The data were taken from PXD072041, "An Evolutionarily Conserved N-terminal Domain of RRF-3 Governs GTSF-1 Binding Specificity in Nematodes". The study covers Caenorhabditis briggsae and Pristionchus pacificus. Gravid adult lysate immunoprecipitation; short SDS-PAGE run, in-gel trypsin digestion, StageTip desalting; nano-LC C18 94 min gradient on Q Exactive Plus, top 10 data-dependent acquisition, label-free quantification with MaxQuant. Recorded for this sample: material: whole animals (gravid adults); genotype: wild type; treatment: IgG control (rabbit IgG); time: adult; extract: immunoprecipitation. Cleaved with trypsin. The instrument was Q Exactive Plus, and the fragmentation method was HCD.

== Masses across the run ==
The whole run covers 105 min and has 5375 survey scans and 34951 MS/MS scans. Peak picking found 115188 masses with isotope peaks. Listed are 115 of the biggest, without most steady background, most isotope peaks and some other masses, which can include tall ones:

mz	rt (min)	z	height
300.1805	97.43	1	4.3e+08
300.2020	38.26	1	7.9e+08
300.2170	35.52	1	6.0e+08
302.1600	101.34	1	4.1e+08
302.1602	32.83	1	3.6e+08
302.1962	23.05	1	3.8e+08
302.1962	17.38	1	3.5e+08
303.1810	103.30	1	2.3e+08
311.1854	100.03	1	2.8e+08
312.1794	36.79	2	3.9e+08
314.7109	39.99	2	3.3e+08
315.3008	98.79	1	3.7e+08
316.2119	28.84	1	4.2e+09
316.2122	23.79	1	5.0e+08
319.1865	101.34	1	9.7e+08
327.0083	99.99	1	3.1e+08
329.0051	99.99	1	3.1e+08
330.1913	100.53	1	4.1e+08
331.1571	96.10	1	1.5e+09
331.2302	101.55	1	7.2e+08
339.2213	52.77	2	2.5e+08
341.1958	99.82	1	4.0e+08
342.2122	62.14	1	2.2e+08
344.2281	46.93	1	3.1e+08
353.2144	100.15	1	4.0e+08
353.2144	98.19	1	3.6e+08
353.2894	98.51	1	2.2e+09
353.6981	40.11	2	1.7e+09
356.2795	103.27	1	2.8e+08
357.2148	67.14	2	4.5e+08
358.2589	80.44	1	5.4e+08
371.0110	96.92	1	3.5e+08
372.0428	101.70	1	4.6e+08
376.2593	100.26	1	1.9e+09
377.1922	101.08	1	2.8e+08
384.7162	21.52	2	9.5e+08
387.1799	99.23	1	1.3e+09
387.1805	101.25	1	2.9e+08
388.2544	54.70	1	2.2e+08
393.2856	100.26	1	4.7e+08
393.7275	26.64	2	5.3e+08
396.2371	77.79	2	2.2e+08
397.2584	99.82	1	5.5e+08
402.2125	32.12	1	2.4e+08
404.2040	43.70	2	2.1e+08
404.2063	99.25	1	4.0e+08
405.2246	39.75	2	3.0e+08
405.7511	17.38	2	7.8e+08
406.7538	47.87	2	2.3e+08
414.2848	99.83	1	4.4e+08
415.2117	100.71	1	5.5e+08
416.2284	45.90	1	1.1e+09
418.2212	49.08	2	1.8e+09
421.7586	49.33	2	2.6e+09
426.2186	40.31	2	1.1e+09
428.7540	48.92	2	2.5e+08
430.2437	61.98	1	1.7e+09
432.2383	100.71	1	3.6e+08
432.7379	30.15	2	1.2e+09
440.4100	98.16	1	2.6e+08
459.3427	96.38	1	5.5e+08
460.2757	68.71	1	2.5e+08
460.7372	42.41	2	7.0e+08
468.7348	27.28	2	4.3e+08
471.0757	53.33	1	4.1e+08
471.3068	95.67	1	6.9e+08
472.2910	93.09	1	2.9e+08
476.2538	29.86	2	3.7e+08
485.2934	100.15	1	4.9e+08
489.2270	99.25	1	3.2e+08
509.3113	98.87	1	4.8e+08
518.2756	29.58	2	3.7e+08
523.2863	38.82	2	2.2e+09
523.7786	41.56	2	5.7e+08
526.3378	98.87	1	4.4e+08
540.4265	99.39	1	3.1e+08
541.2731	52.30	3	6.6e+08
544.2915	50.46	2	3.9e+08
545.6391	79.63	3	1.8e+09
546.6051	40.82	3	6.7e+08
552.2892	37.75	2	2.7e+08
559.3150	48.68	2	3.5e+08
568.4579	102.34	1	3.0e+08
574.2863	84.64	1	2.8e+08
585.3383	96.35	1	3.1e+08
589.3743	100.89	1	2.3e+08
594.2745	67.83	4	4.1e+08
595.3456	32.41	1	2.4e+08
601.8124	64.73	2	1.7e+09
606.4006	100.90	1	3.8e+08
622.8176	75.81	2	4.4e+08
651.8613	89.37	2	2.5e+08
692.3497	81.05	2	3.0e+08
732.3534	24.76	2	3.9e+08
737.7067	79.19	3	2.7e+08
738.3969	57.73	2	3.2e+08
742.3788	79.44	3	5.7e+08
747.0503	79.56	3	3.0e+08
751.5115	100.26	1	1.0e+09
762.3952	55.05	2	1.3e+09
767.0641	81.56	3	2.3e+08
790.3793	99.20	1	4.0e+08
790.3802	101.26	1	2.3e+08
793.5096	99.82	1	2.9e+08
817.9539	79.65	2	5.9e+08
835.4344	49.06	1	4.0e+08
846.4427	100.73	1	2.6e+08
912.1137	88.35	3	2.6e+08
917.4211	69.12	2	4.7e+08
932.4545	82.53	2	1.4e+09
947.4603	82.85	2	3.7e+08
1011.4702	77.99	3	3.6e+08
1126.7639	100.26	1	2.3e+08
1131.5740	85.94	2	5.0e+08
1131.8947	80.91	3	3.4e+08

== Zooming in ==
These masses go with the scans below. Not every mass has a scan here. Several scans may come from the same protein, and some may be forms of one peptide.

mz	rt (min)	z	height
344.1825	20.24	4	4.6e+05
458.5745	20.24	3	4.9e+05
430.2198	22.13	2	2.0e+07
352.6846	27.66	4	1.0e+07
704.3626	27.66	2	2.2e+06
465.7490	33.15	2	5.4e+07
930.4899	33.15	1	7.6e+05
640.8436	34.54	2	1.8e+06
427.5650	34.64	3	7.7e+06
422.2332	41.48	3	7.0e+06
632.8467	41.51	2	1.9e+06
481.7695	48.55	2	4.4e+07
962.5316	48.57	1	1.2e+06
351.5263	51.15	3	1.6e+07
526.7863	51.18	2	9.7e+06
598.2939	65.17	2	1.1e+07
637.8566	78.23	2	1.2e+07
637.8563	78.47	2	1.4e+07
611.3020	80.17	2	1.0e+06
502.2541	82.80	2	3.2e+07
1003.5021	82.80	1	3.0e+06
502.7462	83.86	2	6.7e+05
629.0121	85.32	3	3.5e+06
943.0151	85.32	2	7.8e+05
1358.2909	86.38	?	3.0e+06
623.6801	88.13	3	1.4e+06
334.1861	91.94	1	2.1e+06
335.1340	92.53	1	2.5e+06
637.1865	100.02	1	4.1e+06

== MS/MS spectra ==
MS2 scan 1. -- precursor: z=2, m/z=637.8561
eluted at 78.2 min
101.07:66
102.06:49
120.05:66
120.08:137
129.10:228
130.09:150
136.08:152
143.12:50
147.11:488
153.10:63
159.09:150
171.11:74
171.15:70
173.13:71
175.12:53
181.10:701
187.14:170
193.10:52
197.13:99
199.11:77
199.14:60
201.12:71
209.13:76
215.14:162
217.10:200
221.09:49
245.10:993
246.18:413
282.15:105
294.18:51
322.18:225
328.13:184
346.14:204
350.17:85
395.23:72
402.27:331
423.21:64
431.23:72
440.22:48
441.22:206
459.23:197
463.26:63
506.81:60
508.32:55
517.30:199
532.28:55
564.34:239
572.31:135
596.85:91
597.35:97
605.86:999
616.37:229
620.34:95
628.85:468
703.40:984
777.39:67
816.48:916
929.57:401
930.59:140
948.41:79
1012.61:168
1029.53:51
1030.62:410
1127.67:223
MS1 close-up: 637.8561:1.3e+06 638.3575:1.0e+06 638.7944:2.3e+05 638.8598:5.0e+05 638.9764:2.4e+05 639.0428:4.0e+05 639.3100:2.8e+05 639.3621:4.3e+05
Assignment: M(ox)PTLLSVDGVVK [confident, 99%]
Peak annotations: {"a1": 120.05, "y1-H2O": 129.10, "y1-NH3": 130.09, "y1": 147.11, "int PT-CO": 171.11, "int VV-CO": 171.15, "int LS-CO": 173.13, "b2-CH4SO": 181.10, "int TL-CO": 187.14, "int TL-H2O": 197.13, "int PT": 199.11, "int VV": 199.14, "int LS": 201.12, "int TL": 215.14, "a2": 217.10, "b2": 245.10, "y2": 246.18, "b3-CH4SO": 282.15, "b3-H2O": 328.13, "b3": 346.14, "b4-CH4SO": 395.23, "y4": 402.27, "a4": 431.23, "b4-H2O": 441.22, "b4": 459.23, "y10-H2O 2+": 506.81, "b5-CH4SO": 508.32, "y5": 517.30, "y11 2+": 564.34, "b5": 572.31, "parent-CH4SO 2+": 605.86, "y6": 616.37, "parent-H2O 2+": 628.85, "y7": 703.40, "y8": 816.48, "y9": 929.57, "y10-H2O": 1012.61, "b10": 1029.53, "y10": 1030.62, "y11": 1127.67}

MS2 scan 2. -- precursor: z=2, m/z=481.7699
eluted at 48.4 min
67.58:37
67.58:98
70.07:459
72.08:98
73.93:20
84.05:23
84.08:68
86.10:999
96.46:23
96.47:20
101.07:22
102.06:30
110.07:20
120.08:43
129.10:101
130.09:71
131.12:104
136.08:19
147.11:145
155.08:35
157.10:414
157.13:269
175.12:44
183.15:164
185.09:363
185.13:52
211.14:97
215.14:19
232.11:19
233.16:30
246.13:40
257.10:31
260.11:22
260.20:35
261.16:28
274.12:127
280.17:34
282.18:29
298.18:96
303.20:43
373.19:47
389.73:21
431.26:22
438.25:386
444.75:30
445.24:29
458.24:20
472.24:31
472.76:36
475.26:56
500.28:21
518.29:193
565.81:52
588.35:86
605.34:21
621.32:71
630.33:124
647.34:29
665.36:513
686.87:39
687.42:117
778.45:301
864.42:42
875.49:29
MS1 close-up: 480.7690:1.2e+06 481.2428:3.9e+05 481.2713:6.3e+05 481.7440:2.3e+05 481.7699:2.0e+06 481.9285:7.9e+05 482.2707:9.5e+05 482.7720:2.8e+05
Assignment: SPIFSQGVK [confident, 99%]
Peak annotations: {"imm P": 70.07, "imm V": 72.08, "imm Q-NH3": 84.05, "imm K-NH3": 84.08, "imm L/I": 86.10, "imm Q": 101.07, "imm F": 120.08, "y1-H2O": 129.10, "y1-NH3": 130.09, "y1": 147.11, "a2": 157.10, "int PI-CO": 183.15, "b2": 185.09, "int PI": 211.14, "int IF-CO": 233.16, "int IF": 261.16, "b3-H2O": 280.17, "b3": 298.18, "y3": 303.20, "y7 2+": 389.73, "y4": 431.26, "y8 2+": 438.25, "b4": 445.24, "parent-H2O 2+": 472.76, "y5": 518.29, "int PIFSQG": 630.33, "y6": 665.36, "y7": 778.45, "y8": 875.49}

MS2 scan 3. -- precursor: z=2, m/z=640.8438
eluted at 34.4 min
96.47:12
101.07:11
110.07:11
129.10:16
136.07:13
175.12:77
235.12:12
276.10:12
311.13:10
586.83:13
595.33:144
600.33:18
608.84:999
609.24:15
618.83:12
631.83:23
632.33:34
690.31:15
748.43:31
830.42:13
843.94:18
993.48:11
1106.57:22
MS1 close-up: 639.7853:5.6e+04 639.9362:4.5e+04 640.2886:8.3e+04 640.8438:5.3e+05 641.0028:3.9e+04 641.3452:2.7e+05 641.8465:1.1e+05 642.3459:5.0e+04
Assignment: M(ox)QTRPVTYIR [confident, 99%]
Peak annotations: {"imm Q": 101.07, "imm Y": 136.07, "y1": 175.12, "b2": 276.10, "parent-CH4SO 2+": 608.84, "parent-H2O 2+": 631.83, "parent-NH3 2+": 632.33, "y6": 748.43, "b7": 830.42, "b8": 993.48, "b9": 1106.57}

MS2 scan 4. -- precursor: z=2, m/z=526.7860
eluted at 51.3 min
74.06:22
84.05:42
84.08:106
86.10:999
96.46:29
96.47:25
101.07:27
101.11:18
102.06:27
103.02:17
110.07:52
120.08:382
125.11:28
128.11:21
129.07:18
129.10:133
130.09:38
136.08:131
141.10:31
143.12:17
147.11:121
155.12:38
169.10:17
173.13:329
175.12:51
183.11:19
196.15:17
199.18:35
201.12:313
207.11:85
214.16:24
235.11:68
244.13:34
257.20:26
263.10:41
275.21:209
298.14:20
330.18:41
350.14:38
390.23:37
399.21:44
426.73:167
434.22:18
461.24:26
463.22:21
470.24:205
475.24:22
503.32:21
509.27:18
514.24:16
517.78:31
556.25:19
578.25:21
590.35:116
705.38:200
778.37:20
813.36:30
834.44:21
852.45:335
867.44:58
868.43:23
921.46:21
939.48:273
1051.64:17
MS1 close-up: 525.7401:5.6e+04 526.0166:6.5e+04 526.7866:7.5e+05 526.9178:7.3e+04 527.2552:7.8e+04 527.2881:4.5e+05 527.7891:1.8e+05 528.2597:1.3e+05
Assignment: LSFDSIDKK [confident, 99%]
Peak annotations: {"imm K-NH3": 84.08, "imm L/I": 86.10, "imm K": 101.11, "imm F": 120.08, "y1-H2O": 129.10, "y1-NH3": 130.09, "y1": 147.11, "a2": 173.13, "b2-H2O": 183.11, "b2": 201.12, "int SF-CO": 207.11, "int SF": 235.11, "int DK": 244.13, "y2-H2O": 257.20, "int FD": 263.10, "y2": 275.21, "b3-H2O": 330.18, "int SFD": 350.14, "y3": 390.23, "y7 2+": 426.73, "y8-H2O 2+": 461.24, "b4": 463.22, "y8 2+": 470.24, "y4": 503.32, "parent-H2O 2+": 517.78, "y5": 590.35, "y6": 705.38, "b7": 778.37, "y7-H2O": 834.44, "y7": 852.45, "y8-H2O": 921.46, "y8": 939.48}

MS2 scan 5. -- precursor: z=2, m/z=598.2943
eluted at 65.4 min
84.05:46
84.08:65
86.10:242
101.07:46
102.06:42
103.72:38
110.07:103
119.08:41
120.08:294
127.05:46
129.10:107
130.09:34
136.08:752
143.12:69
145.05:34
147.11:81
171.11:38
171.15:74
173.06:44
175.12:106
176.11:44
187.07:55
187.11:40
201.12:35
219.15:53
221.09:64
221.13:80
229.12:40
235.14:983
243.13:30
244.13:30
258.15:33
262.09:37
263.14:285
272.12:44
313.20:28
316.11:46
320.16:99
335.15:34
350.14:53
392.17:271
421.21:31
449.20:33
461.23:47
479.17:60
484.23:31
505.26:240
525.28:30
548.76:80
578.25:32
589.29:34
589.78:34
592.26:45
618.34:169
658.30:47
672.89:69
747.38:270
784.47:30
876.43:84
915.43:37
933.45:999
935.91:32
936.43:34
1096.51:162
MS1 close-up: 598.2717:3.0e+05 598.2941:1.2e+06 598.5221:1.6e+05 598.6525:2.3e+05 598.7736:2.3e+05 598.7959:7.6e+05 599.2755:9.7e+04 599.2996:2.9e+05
Assignment: VYGEEILGC(cam)R [confident, 99%]
Peak annotations: {"imm E-H2O": 84.05, "imm L/I": 86.10, "imm E": 102.06, "imm Y": 136.08, "int LG-CO": 143.12, "int LG": 171.11, "y1": 175.12, "int GE": 187.07, "int YG": 221.09, "a2": 235.14, "int EI": 243.13, "b2": 263.14, "int GEE": 316.11, "b3": 320.16, "y2": 335.15, "int YGE": 350.14, "y3": 392.17, "a4": 421.21, "b4": 449.20, "int YGEE": 479.17, "y4": 505.26, "y9 2+": 548.76, "b5": 578.25, "parent-H2O 2+": 589.29, "parent-NH3 2+": 589.78, "y5": 618.34, "y6": 747.38, "y7": 876.43, "y8-H2O": 915.43, "y8": 933.45, "y9": 1096.51}

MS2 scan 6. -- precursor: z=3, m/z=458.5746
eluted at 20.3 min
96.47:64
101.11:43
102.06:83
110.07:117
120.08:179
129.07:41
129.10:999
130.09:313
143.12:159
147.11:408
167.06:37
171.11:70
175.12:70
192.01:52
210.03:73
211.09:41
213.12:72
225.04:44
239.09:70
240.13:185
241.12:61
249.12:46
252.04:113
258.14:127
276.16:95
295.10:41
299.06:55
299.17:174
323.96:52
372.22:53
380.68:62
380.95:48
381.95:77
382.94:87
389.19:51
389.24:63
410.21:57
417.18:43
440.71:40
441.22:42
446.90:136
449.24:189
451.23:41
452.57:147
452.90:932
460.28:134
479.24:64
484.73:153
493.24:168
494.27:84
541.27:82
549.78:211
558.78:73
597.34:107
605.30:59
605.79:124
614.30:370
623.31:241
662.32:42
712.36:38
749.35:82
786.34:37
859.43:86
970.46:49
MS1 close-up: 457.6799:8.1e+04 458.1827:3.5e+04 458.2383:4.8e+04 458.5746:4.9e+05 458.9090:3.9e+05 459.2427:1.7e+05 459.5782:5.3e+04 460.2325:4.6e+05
Assignment: KEEKFDHAIEK [confident, 99%]
Peak annotations: {"a1": 101.11, "imm E": 102.06, "imm H": 110.07, "imm F": 120.08, "y1-H2O": 129.10, "y1-NH3": 130.09, "y1": 147.11, "b2-H2O": 240.13, "b2-NH3": 241.12, "b2": 258.14, "y2": 276.16, "y5 2+": 299.17, "b6-NH3 2+": 380.68, "b6 2+": 389.19, "y3": 389.24, "parent-H2O 3+": 452.57, "parent-NH3 3+": 452.90, "b8-NH3 2+": 484.73, "b8 2+": 493.24, "y8 2+": 494.27, "b9-NH3 2+": 541.27, "b9 2+": 549.78, "y9 2+": 558.78, "y5": 597.34, "b10-H2O 2+": 605.30, "b10-NH3 2+": 605.79, "b10 2+": 614.30, "y10 2+": 623.31, "y6": 712.36, "y7": 859.43}

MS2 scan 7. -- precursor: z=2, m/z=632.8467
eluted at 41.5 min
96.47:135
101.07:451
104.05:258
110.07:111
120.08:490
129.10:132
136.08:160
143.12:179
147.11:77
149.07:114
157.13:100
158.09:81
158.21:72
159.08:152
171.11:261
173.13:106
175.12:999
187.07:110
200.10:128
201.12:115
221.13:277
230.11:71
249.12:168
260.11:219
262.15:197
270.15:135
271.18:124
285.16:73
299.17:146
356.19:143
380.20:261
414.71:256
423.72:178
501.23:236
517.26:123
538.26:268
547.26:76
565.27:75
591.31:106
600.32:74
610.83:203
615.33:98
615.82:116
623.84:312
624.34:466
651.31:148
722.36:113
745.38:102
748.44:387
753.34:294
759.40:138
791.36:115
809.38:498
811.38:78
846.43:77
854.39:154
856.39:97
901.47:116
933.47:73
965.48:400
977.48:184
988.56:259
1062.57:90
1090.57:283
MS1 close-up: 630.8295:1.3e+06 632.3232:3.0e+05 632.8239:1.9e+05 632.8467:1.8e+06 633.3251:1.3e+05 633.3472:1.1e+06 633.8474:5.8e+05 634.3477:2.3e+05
Against scan 3, the neutral mass is about 15.99 Da lighter. Recurring here: scan 3's y1 and y6. Shifted by that mass: scan 3's b2 to 260.11, b8 to 977.48, b9 to 1090.57.
Assignment: MQTRPVTYIR [probable, 90%]
Peak annotations: {"imm Q": 101.07, "imm M": 104.05, "imm Y": 136.08, "y1-NH3": 158.09, "y1": 175.12, "b2": 260.11, "y2-NH3": 271.18, "b4": 517.26, "parent-H2O 2+": 623.84, "parent-NH3 2+": 624.34, "y6": 748.44, "b8": 977.48, "y8-NH3": 988.56, "a9": 1062.57, "b9": 1090.57}

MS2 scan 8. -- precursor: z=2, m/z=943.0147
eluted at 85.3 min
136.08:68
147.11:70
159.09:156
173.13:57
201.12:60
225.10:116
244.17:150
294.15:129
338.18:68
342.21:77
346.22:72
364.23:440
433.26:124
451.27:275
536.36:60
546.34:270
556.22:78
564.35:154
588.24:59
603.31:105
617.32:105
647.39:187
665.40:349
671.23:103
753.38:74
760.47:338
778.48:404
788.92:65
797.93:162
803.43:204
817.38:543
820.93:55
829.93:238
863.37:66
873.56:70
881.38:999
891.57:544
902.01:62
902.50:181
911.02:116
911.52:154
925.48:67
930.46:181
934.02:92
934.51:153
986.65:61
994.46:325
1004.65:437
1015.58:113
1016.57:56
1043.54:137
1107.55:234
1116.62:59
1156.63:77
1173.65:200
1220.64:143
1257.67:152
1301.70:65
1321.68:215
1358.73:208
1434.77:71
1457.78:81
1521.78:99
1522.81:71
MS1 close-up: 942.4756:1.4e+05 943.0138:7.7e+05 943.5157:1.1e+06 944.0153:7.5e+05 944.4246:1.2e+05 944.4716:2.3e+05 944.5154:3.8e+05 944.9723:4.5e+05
Assignment: LIHSLTLLIPIDM(ox)DM(ox)K [confident, 99%]
Peak annotations: {"y1": 147.11, "int SL-CO": 173.13, "int SL": 201.12, "int HS": 225.10, "y2": 294.15, "int IHS": 338.18, "b3-H2O": 346.22, "b3": 364.23, "b4-H2O": 433.26, "b4": 451.27, "b5-H2O": 546.34, "y4": 556.22, "b5": 564.35, "b6-H2O": 647.39, "b6": 665.40, "y5": 671.23, "b7-H2O": 760.47, "b7": 778.48, "y14-CH4SO 2+": 797.93, "y7-CH4SO": 817.38, "y14-H2O 2+": 820.93, "y14 2+": 829.93, "y7-H2O": 863.37, "b8-H2O": 873.56, "y7": 881.38, "b8": 891.57, "parent-CH4SO 2+": 911.02, "parent-CH4SO 2+ isotope": 911.52, "y8-CH4SO": 930.46, "b9-H2O": 986.65, "y8": 994.46, "b9": 1004.65, "y9": 1107.55, "y10-CH4SO": 1156.63, "y10": 1220.64, "y11-CH4SO": 1257.67, "y11": 1321.68, "y12": 1434.77}

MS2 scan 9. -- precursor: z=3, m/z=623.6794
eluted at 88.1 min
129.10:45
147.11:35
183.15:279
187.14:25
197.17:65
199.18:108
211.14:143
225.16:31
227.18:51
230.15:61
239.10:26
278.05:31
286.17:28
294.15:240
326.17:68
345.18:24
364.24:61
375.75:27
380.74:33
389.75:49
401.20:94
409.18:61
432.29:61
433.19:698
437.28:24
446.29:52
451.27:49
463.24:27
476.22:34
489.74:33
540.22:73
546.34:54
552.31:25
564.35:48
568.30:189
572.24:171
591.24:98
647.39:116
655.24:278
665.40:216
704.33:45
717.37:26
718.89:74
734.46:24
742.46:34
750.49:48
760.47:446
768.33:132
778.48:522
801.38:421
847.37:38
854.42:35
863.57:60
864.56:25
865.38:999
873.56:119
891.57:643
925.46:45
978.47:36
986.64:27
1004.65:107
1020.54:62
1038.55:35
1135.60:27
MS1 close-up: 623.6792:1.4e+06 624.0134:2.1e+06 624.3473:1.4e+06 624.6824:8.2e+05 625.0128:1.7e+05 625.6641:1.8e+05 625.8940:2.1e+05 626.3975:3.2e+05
Relative to scan 8, the neutral mass is about 16.00 Da lighter. The peaks in common include scan 8's b4, b5, b6, b7, b8, b9, y1 and y2. Moved by the same mass: that scan's y4 to 540.22, y5 to 655.24, y7 to 865.38, y8 to 978.47.
Assignment: LIHSLTLLIPIDMDM(ox)K [confident, 99%]
Peak annotations: {"y1-H2O": 129.10, "y1": 147.11, "int IP-CO": 183.15, "a2": 199.18, "int IP": 211.14, "b2": 227.18, "y2-CH4SO": 230.15, "y2": 294.15, "int PID": 326.17, "y3-CH4SO": 345.18, "b3": 364.24, "b7-H2O 2+": 380.74, "b7 2+": 389.75, "y7-CH4SO 2+": 401.20, "y3": 409.18, "y7 2+": 433.19, "b8-H2O 2+": 437.28, "b8 2+": 446.29, "b4": 451.27, "y4-CH4SO": 476.22, "y8 2+": 489.74, "y4": 540.22, "b5-H2O": 546.34, "b5": 564.35, "int PIDMD": 572.24, "y5-CH4SO": 591.24, "b6-H2O": 647.39, "y5": 655.24, "b6": 665.40, "y6-CH4SO": 704.33, "a7": 750.49, "b7-H2O": 760.47, "y6": 768.33, "b7": 778.48, "y7-CH4SO": 801.38, "y7-H2O": 847.37, "a8": 863.57, "y7": 865.38, "b8-H2O": 873.56, "b8": 891.57, "y8": 978.47, "b9-H2O": 986.64, "b9": 1004.65}

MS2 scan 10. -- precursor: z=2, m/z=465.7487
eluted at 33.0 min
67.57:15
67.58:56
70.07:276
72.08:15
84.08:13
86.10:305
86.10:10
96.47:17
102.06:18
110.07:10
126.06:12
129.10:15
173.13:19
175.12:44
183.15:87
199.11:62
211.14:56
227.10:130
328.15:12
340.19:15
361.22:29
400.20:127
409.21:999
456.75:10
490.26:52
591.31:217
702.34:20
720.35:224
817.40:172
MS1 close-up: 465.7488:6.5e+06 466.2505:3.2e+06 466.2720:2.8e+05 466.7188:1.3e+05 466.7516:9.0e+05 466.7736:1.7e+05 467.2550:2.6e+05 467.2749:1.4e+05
Assignment: LPETESVR [confident, 99%]
Peak annotations: {"imm P": 70.07, "imm V": 72.08, "imm L/I": 86.10, "imm E": 102.06, "y1": 175.12, "a2": 183.15, "int PE-CO": 199.11, "b2": 211.14, "int PE": 227.10, "int PET": 328.15, "b3": 340.19, "y3": 361.22, "y7-H2O 2+": 400.20, "y7 2+": 409.21, "parent-H2O 2+": 456.75, "y4": 490.26, "y5": 591.31, "y6-H2O": 702.34, "y6": 720.35, "y7": 817.40}

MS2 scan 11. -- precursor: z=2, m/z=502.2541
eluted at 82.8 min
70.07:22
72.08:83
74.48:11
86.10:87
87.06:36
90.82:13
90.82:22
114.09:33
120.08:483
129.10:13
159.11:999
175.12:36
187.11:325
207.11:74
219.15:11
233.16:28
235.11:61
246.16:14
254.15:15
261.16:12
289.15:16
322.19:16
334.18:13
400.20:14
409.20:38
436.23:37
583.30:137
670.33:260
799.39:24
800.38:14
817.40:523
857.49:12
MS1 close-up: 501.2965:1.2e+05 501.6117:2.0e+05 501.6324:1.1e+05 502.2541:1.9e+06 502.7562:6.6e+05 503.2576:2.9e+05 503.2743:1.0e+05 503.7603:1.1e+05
Assignment: SVFSFNFR [confident, 99%]
Peak annotations: {"imm V": 72.08, "imm N": 87.06, "imm F": 120.08, "a2": 159.11, "y1": 175.12, "b2": 187.11, "int FS-CO": 207.11, "int FS": 235.11, "y2": 322.19, "b3": 334.18, "y6-H2O 2+": 400.20, "y6 2+": 409.20, "y3": 436.23, "y4": 583.30, "y5": 670.33, "y6-H2O": 799.39, "y6-NH3": 800.38, "y6": 817.40}

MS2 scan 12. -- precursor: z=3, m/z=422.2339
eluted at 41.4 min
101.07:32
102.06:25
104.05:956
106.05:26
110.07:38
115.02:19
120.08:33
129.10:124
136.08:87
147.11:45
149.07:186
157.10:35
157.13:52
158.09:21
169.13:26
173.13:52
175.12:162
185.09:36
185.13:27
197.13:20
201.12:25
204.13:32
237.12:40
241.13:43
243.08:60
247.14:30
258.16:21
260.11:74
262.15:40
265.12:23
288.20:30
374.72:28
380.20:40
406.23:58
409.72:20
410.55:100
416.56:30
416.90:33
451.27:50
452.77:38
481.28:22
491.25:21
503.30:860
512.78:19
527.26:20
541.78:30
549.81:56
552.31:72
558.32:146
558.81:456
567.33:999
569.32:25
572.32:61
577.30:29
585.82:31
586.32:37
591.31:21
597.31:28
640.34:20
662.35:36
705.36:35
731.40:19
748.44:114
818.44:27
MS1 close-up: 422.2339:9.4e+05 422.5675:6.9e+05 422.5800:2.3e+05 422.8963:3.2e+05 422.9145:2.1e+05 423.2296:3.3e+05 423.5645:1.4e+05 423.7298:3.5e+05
The same neutral mass as scan 7, in a different charge state and at about the same time. Shared peaks include scan 7's b2, y1 and y6.
Assignment: MQTRPVTYIR [confident, 99%]
Peak annotations: {"imm Q": 101.07, "imm M": 104.05, "imm Y": 136.08, "y1-NH3": 158.09, "int PV-CO": 169.13, "int VT-CO": 173.13, "y1": 175.12, "int PV": 197.13, "int VT": 201.12, "int TY-CO": 237.12, "b2-NH3": 243.08, "int TR": 258.16, "b2": 260.11, "int TY": 265.12, "y2": 288.20, "y6 2+": 374.72, "parent-NH3 3+": 416.56, "parent-NH3 3+ isotope": 416.90, "y3": 451.27, "y7 2+": 452.77, "y8 2+": 503.30, "y4": 552.31, "y9-H2O 2+": 558.32, "y9-NH3 2+": 558.81, "y9 2+": 567.33, "y6": 748.44}

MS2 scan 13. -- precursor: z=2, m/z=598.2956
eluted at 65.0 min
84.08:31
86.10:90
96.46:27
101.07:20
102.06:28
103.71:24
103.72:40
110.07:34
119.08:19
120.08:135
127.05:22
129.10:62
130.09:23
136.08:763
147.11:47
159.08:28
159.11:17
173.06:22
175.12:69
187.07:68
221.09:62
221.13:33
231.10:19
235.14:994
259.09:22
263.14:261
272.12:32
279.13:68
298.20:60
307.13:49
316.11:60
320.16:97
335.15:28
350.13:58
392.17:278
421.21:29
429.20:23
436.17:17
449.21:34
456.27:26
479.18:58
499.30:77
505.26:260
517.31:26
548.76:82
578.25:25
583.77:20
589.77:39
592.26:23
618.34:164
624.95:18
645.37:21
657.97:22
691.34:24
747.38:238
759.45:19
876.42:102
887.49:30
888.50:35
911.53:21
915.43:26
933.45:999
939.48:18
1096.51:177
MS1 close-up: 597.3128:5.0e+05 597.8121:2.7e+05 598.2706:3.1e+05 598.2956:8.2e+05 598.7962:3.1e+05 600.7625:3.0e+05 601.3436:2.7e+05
Same precursor as scan 5 and at about the same time. The peaks in common include that scan's y3, y4, y5, y6, y7, y8, y9 and y9 2+.
Assignment: VYGEEILGC(cam)R [confident, 99%]
Peak annotations: {"imm L/I": 86.10, "imm E": 102.06, "imm Y": 136.08, "int GE-CO": 159.08, "y1": 175.12, "int GE": 187.07, "int YG": 221.09, "int EE-CO": 231.10, "a2": 235.14, "int EE": 259.09, "b2": 263.14, "int GEE": 316.11, "b3": 320.16, "y2": 335.15, "int YGE": 350.13, "y3": 392.17, "a4": 421.21, "int GEEI": 429.20, "b4": 449.21, "int YGEE": 479.18, "y4": 505.26, "y9 2+": 548.76, "b5": 578.25, "y5": 618.34, "b6": 691.34, "y6": 747.38, "y7": 876.42, "y8-H2O": 915.43, "y8": 933.45, "y9": 1096.51}

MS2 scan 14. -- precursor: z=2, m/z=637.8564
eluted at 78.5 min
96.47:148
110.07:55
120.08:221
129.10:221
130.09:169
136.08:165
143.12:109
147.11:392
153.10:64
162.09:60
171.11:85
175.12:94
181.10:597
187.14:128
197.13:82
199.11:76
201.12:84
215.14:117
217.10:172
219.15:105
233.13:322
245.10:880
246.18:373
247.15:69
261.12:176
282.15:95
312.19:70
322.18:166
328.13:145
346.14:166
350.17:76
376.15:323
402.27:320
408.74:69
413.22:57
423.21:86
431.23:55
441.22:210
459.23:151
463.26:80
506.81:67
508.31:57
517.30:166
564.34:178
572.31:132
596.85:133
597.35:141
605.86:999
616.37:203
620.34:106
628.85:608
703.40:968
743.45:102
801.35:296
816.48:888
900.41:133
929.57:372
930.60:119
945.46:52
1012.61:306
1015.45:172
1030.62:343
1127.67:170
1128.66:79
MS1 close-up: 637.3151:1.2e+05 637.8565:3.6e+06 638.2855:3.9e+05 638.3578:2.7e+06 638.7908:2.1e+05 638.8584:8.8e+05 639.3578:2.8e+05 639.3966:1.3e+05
The same precursor as scan 1 and at about the same time. The peaks in common include scan 1's y5, y6, y7, y8, y9, y10, y11 and y11 2+.
Assignment: M(ox)PTLLSVDGVVK [confident, 99%]
Peak annotations: {"y1-H2O": 129.10, "y1-NH3": 130.09, "y1": 147.11, "int PT-CO": 171.11, "b2-CH4SO": 181.10, "int TL-CO": 187.14, "int TL-H2O": 197.13, "int PT": 199.11, "int LS": 201.12, "int TL": 215.14, "a2": 217.10, "b2": 245.10, "y2": 246.18, "b3-CH4SO": 282.15, "int PTL": 312.19, "b3-H2O": 328.13, "b3": 346.14, "y4": 402.27, "y8 2+": 408.74, "a4": 431.23, "b4-H2O": 441.22, "b4": 459.23, "y10-H2O 2+": 506.81, "b5-CH4SO": 508.31, "y5": 517.30, "y11 2+": 564.34, "b5": 572.31, "parent-CH4SO 2+": 605.86, "y6": 616.37, "parent-H2O 2+": 628.85, "y7": 703.40, "y8": 816.48, "y9": 929.57, "y10-H2O": 1012.61, "y10": 1030.62, "y11": 1127.67}

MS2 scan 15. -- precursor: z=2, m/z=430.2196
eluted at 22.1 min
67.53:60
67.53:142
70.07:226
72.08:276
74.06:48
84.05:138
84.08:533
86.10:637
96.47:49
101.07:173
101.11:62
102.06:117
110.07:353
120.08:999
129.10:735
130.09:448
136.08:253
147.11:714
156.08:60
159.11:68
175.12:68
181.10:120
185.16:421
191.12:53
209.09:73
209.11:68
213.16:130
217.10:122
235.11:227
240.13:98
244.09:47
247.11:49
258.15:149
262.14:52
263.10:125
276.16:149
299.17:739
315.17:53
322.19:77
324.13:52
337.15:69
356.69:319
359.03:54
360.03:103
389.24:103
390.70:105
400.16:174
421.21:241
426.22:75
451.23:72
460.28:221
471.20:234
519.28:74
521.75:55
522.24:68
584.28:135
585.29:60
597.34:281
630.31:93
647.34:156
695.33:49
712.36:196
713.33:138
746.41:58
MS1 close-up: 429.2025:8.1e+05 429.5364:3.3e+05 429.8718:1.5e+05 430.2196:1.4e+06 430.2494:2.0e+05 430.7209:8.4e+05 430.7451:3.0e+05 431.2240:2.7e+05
Compared with scan 6, this peptide measures about 514.28 Da lighter. The peaks in common include that scan's y1, y2, y3, y5, y5 2+ and y6.
Assignment: FDHAIEK [confident, 99%]
Peak annotations: {"imm E-H2O": 84.05, "imm K-NH3": 84.08, "imm L/I": 86.10, "imm K": 101.11, "imm E": 102.06, "imm H": 110.07, "imm F": 120.08, "y1-H2O": 129.10, "y1-NH3": 130.09, "y1": 147.11, "a2": 235.11, "y2-H2O": 258.15, "b2": 263.10, "y2": 276.16, "y5 2+": 299.17, "int HAI": 322.19, "y6 2+": 356.69, "y3": 389.24, "b3": 400.16, "parent-H2O 2+": 421.21, "int HAIE": 451.23, "y4": 460.28, "b4": 471.20, "b5": 584.28, "y5": 597.34, "y6-NH3": 695.33, "y6": 712.36, "b6": 713.33}

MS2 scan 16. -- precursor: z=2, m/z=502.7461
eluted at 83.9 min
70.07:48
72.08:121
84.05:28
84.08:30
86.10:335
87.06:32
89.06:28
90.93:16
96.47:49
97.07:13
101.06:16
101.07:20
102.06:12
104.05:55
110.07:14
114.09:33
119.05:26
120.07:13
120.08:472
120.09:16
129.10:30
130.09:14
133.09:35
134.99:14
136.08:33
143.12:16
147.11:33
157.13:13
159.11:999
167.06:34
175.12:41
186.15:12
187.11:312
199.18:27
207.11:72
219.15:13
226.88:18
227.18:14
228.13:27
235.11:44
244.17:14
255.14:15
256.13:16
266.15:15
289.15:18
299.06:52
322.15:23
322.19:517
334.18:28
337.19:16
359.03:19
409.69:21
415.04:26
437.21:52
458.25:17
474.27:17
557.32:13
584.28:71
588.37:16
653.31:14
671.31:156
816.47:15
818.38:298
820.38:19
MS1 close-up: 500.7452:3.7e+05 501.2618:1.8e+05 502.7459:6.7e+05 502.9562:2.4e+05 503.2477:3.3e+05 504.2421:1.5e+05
Relative to scan 11, the neutral mass is about 0.98 Da heavier. The peaks in common include that scan's b2, b3, y1 and y2. Moved by the same mass, divided by the ion's charge: scan 11's y3 to 437.21, y4 to 584.28, y5 to 671.31, y6 to 818.38, y6 2+ to 409.69.
Assignment: SVFSFN(deam)FR [confident, 99%]
Peak annotations: {"imm V": 72.08, "imm F": 120.08, "a2": 159.11, "y1": 175.12, "b2": 187.11, "int FS-CO": 207.11, "int FS": 235.11, "y2": 322.19, "b3": 334.18, "y6 2+": 409.69, "y3": 437.21, "y4": 584.28, "y5-H2O": 653.31, "y5": 671.31, "y6": 818.38}

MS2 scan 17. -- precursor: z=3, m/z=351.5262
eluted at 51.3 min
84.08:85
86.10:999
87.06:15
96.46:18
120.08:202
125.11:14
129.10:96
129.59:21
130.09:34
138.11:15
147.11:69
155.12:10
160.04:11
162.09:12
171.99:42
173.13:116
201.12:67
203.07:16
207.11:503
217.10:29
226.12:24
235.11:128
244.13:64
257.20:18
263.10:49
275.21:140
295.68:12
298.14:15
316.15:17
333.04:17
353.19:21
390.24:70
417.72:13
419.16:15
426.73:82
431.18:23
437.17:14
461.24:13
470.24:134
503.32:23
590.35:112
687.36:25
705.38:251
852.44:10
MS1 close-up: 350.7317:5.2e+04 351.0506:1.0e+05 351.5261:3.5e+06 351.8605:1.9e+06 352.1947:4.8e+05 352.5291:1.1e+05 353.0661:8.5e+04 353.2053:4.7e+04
The same neutral mass as scan 4, at another charge and at about the same time. Shared peaks include that scan's y2, y3, y4, y5, y6, y7, y7 2+ and y8 2+.
Assignment: LSFDSIDKK [confident, 99%]
Peak annotations: {"imm K-NH3": 84.08, "imm L/I": 86.10, "imm F": 120.08, "y1-H2O": 129.10, "y2-NH3 2+": 129.59, "y1-NH3": 130.09, "y2 2+": 138.11, "y1": 147.11, "a2": 173.13, "b2": 201.12, "int DS": 203.07, "int SF-CO": 207.11, "int SF-H2O": 217.10, "int SF": 235.11, "int DK": 244.13, "y2-H2O": 257.20, "int FD": 263.10, "y2": 275.21, "y5 2+": 295.68, "int DSI-H2O": 298.14, "int DSI": 316.15, "y6 2+": 353.19, "y3": 390.24, "y7-H2O 2+": 417.72, "y7 2+": 426.73, "int DSID": 431.18, "int SFDS": 437.17, "y8-H2O 2+": 461.24, "y8 2+": 470.24, "y4": 503.32, "y5": 590.35, "y6-H2O": 687.36, "y6": 705.38, "y7": 852.44}

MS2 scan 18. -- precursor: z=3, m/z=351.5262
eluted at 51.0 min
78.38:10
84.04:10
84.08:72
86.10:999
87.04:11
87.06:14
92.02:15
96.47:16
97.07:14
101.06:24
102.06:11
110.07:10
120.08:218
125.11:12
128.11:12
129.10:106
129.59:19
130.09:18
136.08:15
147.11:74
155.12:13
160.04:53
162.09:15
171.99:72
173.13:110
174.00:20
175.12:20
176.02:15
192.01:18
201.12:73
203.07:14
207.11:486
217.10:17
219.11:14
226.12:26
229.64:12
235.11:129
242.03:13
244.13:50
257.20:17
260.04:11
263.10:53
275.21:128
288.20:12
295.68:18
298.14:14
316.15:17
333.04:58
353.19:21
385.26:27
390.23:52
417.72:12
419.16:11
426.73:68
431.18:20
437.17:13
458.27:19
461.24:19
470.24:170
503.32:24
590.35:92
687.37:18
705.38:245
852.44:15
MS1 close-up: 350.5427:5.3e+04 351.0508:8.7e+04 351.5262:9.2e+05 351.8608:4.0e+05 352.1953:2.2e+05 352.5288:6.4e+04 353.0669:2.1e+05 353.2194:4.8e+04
The same precursor as scan 17 and at about the same time. Shared peaks include scan 17's y4, y5, y5 2+, y6, y6 2+, y7, y7 2+ and y8 2+.
Assignment: LSFDSIDKK [confident, 99%]
Peak annotations: {"imm K-NH3": 84.08, "imm L/I": 86.10, "imm F": 120.08, "y1-H2O": 129.10, "y2-NH3 2+": 129.59, "y1-NH3": 130.09, "y1": 147.11, "a2": 173.13, "b2": 201.12, "int DS": 203.07, "int SF-CO": 207.11, "int SF-H2O": 217.10, "int SF": 235.11, "int DK": 244.13, "y2-H2O": 257.20, "int FD": 263.10, "y2": 275.21, "y5 2+": 295.68, "int DSI-H2O": 298.14, "int DSI": 316.15, "y6 2+": 353.19, "y3": 390.23, "y7-H2O 2+": 417.72, "y7 2+": 426.73, "int DSID": 431.18, "int SFDS": 437.17, "y8-H2O 2+": 461.24, "y8 2+": 470.24, "y4": 503.32, "y5": 590.35, "y6-H2O": 687.37, "y6": 705.38, "y7": 852.44}

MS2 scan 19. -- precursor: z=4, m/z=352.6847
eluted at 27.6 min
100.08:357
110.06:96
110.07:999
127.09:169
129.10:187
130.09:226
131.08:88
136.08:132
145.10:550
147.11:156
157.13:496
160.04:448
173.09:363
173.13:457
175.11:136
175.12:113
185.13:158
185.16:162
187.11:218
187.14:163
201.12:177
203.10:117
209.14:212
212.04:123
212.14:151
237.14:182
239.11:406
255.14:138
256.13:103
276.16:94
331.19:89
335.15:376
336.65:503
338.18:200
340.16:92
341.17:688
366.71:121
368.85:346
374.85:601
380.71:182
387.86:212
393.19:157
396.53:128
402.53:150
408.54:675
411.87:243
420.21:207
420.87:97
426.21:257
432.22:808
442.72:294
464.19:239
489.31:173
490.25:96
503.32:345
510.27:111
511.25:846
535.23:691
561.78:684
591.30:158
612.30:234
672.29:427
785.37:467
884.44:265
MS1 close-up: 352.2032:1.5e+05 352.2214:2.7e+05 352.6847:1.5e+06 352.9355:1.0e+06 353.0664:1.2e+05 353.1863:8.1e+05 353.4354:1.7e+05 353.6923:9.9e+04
Assignment: LATTHVIHAEC(cam)R [confident, 99%]
Peak annotations: {"imm H": 110.07, "int AT-CO": 145.10, "a2": 157.13, "int AT": 173.09, "int TT-CO": 175.11, "y1": 175.12, "b2": 185.13, "int TT": 203.10, "int HV-CO": 209.14, "int HV": 237.14, "int TH": 239.11, "y2": 335.15, "y5 2+": 336.65, "int THV": 338.18, "int TTH": 340.16, "y8 3+": 341.17, "y9 3+": 374.85, "y6 2+": 393.19, "y10 3+": 408.54, "y11 3+": 432.22, "y7 2+": 442.72, "y3": 464.19, "y8 2+": 511.25, "y4": 535.23, "y9 2+": 561.78, "y10 2+": 612.30, "y5": 672.29, "y6": 785.37, "y7": 884.44}

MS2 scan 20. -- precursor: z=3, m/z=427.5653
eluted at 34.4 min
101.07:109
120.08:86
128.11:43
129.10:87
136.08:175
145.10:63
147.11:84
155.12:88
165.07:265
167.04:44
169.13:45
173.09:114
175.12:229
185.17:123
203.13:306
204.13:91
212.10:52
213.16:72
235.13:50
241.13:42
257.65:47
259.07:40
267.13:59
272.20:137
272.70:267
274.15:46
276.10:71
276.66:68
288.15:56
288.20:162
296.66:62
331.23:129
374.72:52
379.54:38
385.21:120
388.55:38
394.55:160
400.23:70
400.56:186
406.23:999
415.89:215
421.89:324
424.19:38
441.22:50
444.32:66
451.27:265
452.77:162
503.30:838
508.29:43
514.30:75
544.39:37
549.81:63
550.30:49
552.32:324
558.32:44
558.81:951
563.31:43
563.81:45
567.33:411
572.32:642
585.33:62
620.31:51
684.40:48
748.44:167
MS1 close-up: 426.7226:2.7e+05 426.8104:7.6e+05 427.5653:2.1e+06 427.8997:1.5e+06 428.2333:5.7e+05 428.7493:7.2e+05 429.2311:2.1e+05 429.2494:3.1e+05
The same neutral mass as scan 3, in a different charge state and at about the same time. Shared peaks include that scan's b2, y1 and y6.
Assignment: M(ox)QTRPVTYIR [confident, 99%]
Peak annotations: {"imm Q": 101.07, "imm Y": 136.08, "y1": 175.12, "b2-CH4SO": 212.10, "b2-NH3": 259.07, "b4 2+": 267.13, "b2": 276.10, "y4 2+": 276.66, "y2": 288.20, "y6 2+": 374.72, "parent-CH4SO 3+": 406.23, "parent-NH3 3+": 421.89, "y3": 451.27, "y7 2+": 452.77, "y8 2+": 503.30, "y4": 552.32, "y9-H2O 2+": 558.32, "y9-NH3 2+": 558.81, "y9 2+": 567.33, "y6": 748.44}

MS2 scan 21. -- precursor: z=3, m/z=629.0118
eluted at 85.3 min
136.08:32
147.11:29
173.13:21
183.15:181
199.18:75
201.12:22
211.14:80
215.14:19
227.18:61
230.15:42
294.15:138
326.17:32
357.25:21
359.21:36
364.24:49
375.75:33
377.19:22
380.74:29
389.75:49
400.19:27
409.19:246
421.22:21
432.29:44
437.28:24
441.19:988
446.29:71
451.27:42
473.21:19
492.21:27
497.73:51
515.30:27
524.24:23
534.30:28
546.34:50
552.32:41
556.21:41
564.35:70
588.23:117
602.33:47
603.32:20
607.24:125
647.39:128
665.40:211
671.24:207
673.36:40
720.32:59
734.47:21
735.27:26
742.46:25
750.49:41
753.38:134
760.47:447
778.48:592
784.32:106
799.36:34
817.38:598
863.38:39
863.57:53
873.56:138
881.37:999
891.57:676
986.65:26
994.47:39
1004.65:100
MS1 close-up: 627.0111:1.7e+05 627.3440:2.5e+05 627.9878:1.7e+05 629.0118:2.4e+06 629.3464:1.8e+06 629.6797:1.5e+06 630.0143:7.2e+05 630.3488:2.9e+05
The same neutral mass as scan 8, in a different charge state and at about the same time. Shared peaks include scan 8's b8, b9, y1, y2, y4, y5, y7 and y8.
Assignment: LIHSLTLLIPIDM(ox)DM(ox)K [confident, 99%]
Peak annotations: {"y1": 147.11, "int SL-CO": 173.13, "int IP-CO": 183.15, "a2": 199.18, "int SL": 201.12, "int IP": 211.14, "int LT": 215.14, "b2": 227.18, "y2-CH4SO": 230.15, "y2": 294.15, "int PID": 326.17, "b3": 364.24, "b7-H2O 2+": 380.74, "b7 2+": 389.75, "y7-CH4SO 2+": 409.19, "b8-H2O 2+": 437.28, "y7 2+": 441.19, "b8 2+": 446.29, "b4": 451.27, "int PIDM(ox)": 473.21, "y4-CH4SO": 492.21, "y8 2+": 497.73, "b5-H2O": 546.34, "y4": 556.21, "b5": 564.35, "int PIDM(ox)D": 588.23, "y5-CH4SO": 607.24, "b6-H2O": 647.39, "b6": 665.40, "y5": 671.24, "y6-CH4SO": 720.32, "int PIDM(ox)DM(ox)": 735.27, "a7": 750.49, "b7-H2O": 760.47, "b7": 778.48, "y6": 784.32, "y7-CH4SO": 817.38, "a8": 863.57, "b8-H2O": 873.56, "y7": 881.37, "b8": 891.57, "b9-H2O": 986.65, "y8": 994.47, "b9": 1004.65}

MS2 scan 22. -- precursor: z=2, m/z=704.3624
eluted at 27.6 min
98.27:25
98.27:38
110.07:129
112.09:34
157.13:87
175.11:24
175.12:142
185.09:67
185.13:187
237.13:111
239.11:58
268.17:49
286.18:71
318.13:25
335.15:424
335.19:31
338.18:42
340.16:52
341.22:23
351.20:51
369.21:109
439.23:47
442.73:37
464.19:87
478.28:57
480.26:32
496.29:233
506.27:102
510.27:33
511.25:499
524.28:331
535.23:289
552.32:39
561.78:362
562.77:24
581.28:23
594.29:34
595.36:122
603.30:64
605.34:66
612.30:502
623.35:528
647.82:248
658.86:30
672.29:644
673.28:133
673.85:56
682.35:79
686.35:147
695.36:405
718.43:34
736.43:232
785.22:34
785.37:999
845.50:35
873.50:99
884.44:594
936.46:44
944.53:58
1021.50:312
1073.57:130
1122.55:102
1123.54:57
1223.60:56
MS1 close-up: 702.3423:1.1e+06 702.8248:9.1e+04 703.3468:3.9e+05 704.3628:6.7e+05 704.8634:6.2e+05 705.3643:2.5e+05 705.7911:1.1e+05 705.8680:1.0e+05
Same neutral mass as scan 19, at another charge and at about the same time. The peaks in common include scan 19's y4, y5, y6, y7, y7 2+, y8 2+, y9 2+ and y10 2+.
Assignment: LATTHVIHAEC(cam)R [confident, 99%]
Peak annotations: {"imm H": 110.07, "imm R-NH3": 112.09, "a2": 157.13, "y1": 175.12, "b2": 185.13, "int HV": 237.13, "int TH": 239.11, "b3-H2O": 268.17, "b3": 286.18, "y2-NH3": 318.13, "y2": 335.15, "int THV": 338.18, "int TTH": 340.16, "b4-H2O": 369.21, "int TTHV": 439.23, "y7 2+": 442.73, "y3": 464.19, "a5": 496.29, "b5-H2O": 506.27, "y8 2+": 511.25, "b5": 524.28, "y4": 535.23, "y9 2+": 561.78, "a6": 595.36, "y10-H2O 2+": 603.30, "b6-H2O": 605.34, "y10 2+": 612.30, "b6": 623.35, "y11 2+": 647.82, "y5": 672.29, "parent-H2O 2+": 695.36, "b7-H2O": 718.43, "b7": 736.43, "y6": 785.37, "a8": 845.50, "b8": 873.50, "y7": 884.44, "b9": 944.53, "y8": 1021.50, "b10": 1073.57, "y9": 1122.55, "y10": 1223.60}

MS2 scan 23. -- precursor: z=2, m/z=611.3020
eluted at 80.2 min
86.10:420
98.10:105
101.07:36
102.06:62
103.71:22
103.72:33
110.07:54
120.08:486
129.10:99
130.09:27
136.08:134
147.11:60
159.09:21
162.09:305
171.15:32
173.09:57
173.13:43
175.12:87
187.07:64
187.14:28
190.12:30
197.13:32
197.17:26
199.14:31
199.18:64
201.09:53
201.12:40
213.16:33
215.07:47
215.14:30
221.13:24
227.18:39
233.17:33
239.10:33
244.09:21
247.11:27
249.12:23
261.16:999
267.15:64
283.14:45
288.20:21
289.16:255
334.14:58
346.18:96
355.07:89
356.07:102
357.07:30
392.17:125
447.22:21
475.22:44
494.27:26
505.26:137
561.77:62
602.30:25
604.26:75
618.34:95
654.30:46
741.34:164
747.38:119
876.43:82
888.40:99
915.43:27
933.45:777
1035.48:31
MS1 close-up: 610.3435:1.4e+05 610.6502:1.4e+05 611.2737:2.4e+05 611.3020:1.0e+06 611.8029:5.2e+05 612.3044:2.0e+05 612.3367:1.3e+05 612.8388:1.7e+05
Relative to scan 13, this peptide measures about 26.01 Da heavier. Shared peaks include that scan's y1, y3, y4, y5, y6, y7 and y8. Shifted by that mass: scan 13's b2 to 289.16, b3 to 346.18, b4 to 475.22, b5 to 604.26.
Assignment: (+26)-VYGEEILGC(cam)R [likely, 65%]; other [unlikely, 35%]
Peak annotations: {"imm L/I": 86.10, "a1": 98.10, "imm E": 102.06, "imm Y": 136.08, "y1": 175.12, "int GE": 187.07, "int IL-CO": 199.18, "int IL": 227.18, "a2": 261.16, "b2": 289.16, "b3": 346.18, "y3": 392.17, "a4": 447.22, "b4": 475.22, "y4": 505.26, "parent-H2O 2+": 602.30, "b5": 604.26, "y5": 618.34, "y6": 747.38, "y7": 876.43, "y8-H2O": 915.43, "y8": 933.45}

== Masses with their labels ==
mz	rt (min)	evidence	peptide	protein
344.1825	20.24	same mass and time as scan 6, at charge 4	KEEKFDHAIEK	Uncharacterized protein (A0A2A6BJQ7)
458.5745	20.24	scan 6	KEEKFDHAIEK	Uncharacterized protein (A0A2A6BJQ7)
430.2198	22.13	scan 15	FDHAIEK	Uncharacterized protein (A0A2A6BJQ7)
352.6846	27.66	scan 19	LATTHVIHAEC(cam)R	Uncharacterized protein (A0A2A6BJQ7)
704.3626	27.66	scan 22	LATTHVIHAEC(cam)R	Uncharacterized protein (A0A2A6BJQ7)
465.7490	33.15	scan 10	LPETESVR	Uncharacterized protein (A0A2A6BJQ7)
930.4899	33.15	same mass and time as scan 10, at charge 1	LPETESVR	Uncharacterized protein (A0A2A6BJQ7)
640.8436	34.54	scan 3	M(ox)QTRPVTYIR	Uncharacterized protein (A0A2A6BJQ7)
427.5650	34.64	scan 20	M(ox)QTRPVTYIR	Uncharacterized protein (A0A2A6BJQ7)
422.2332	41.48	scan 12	MQTRPVTYIR	Uncharacterized protein (A0A2A6BJQ7)
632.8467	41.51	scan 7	MQTRPVTYIR	Uncharacterized protein (A0A2A6BJQ7)
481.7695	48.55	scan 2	SPIFSQGVK	Uncharacterized protein (A0A2A6BJQ7)
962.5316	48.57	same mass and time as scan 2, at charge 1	SPIFSQGVK	Uncharacterized protein (A0A2A6BJQ7)
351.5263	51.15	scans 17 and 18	LSFDSIDKK	Uncharacterized protein (A0A2A6BJQ7)
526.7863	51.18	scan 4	LSFDSIDKK	Uncharacterized protein (A0A2A6BJQ7)
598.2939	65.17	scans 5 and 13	VYGEEILGC(cam)R	Uncharacterized protein (A0A2A6BJQ7)
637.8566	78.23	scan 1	M(ox)PTLLSVDGVVK	Uncharacterized protein (A0A2A6BJQ7)
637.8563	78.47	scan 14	M(ox)PTLLSVDGVVK	Uncharacterized protein (A0A2A6BJQ7)
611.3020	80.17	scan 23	(+26)-VYGEEILGC(cam)R (uncertain)	Uncharacterized protein (A0A2A6BJQ7), if the peptide is right
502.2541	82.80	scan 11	SVFSFNFR	Uncharacterized protein (A0A2A6BJQ7)
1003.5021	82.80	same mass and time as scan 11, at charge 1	SVFSFNFR	Uncharacterized protein (A0A2A6BJQ7)
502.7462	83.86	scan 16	SVFSFN(deam)FR	Uncharacterized protein (A0A2A6BJQ7)
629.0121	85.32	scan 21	LIHSLTLLIPIDM(ox)DM(ox)K	Uncharacterized protein (A0A2A6BJQ7)
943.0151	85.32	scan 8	LIHSLTLLIPIDM(ox)DM(ox)K	Uncharacterized protein (A0A2A6BJQ7)
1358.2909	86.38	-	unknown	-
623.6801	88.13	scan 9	LIHSLTLLIPIDMDM(ox)K	Uncharacterized protein (A0A2A6BJQ7)
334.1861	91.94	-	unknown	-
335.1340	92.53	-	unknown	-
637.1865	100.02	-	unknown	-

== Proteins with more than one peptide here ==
- Scans 1, 2, 3, 4, 5, 6, 7, 8, 9, 10, 11, 12, 13, 14, 15, 16, 17, 18, 19, 20, 21 and 22: 11 peptides of Uncharacterized protein (WBGene00277695, A0A2A6BJQ7, Pristionchus pacificus). These scans cover residues 880-891, 907-943, 950-965, 969-978, 983-993, 1008-1017 and 1064-1072 of its 1660 residues. Scan 23 may belong here too.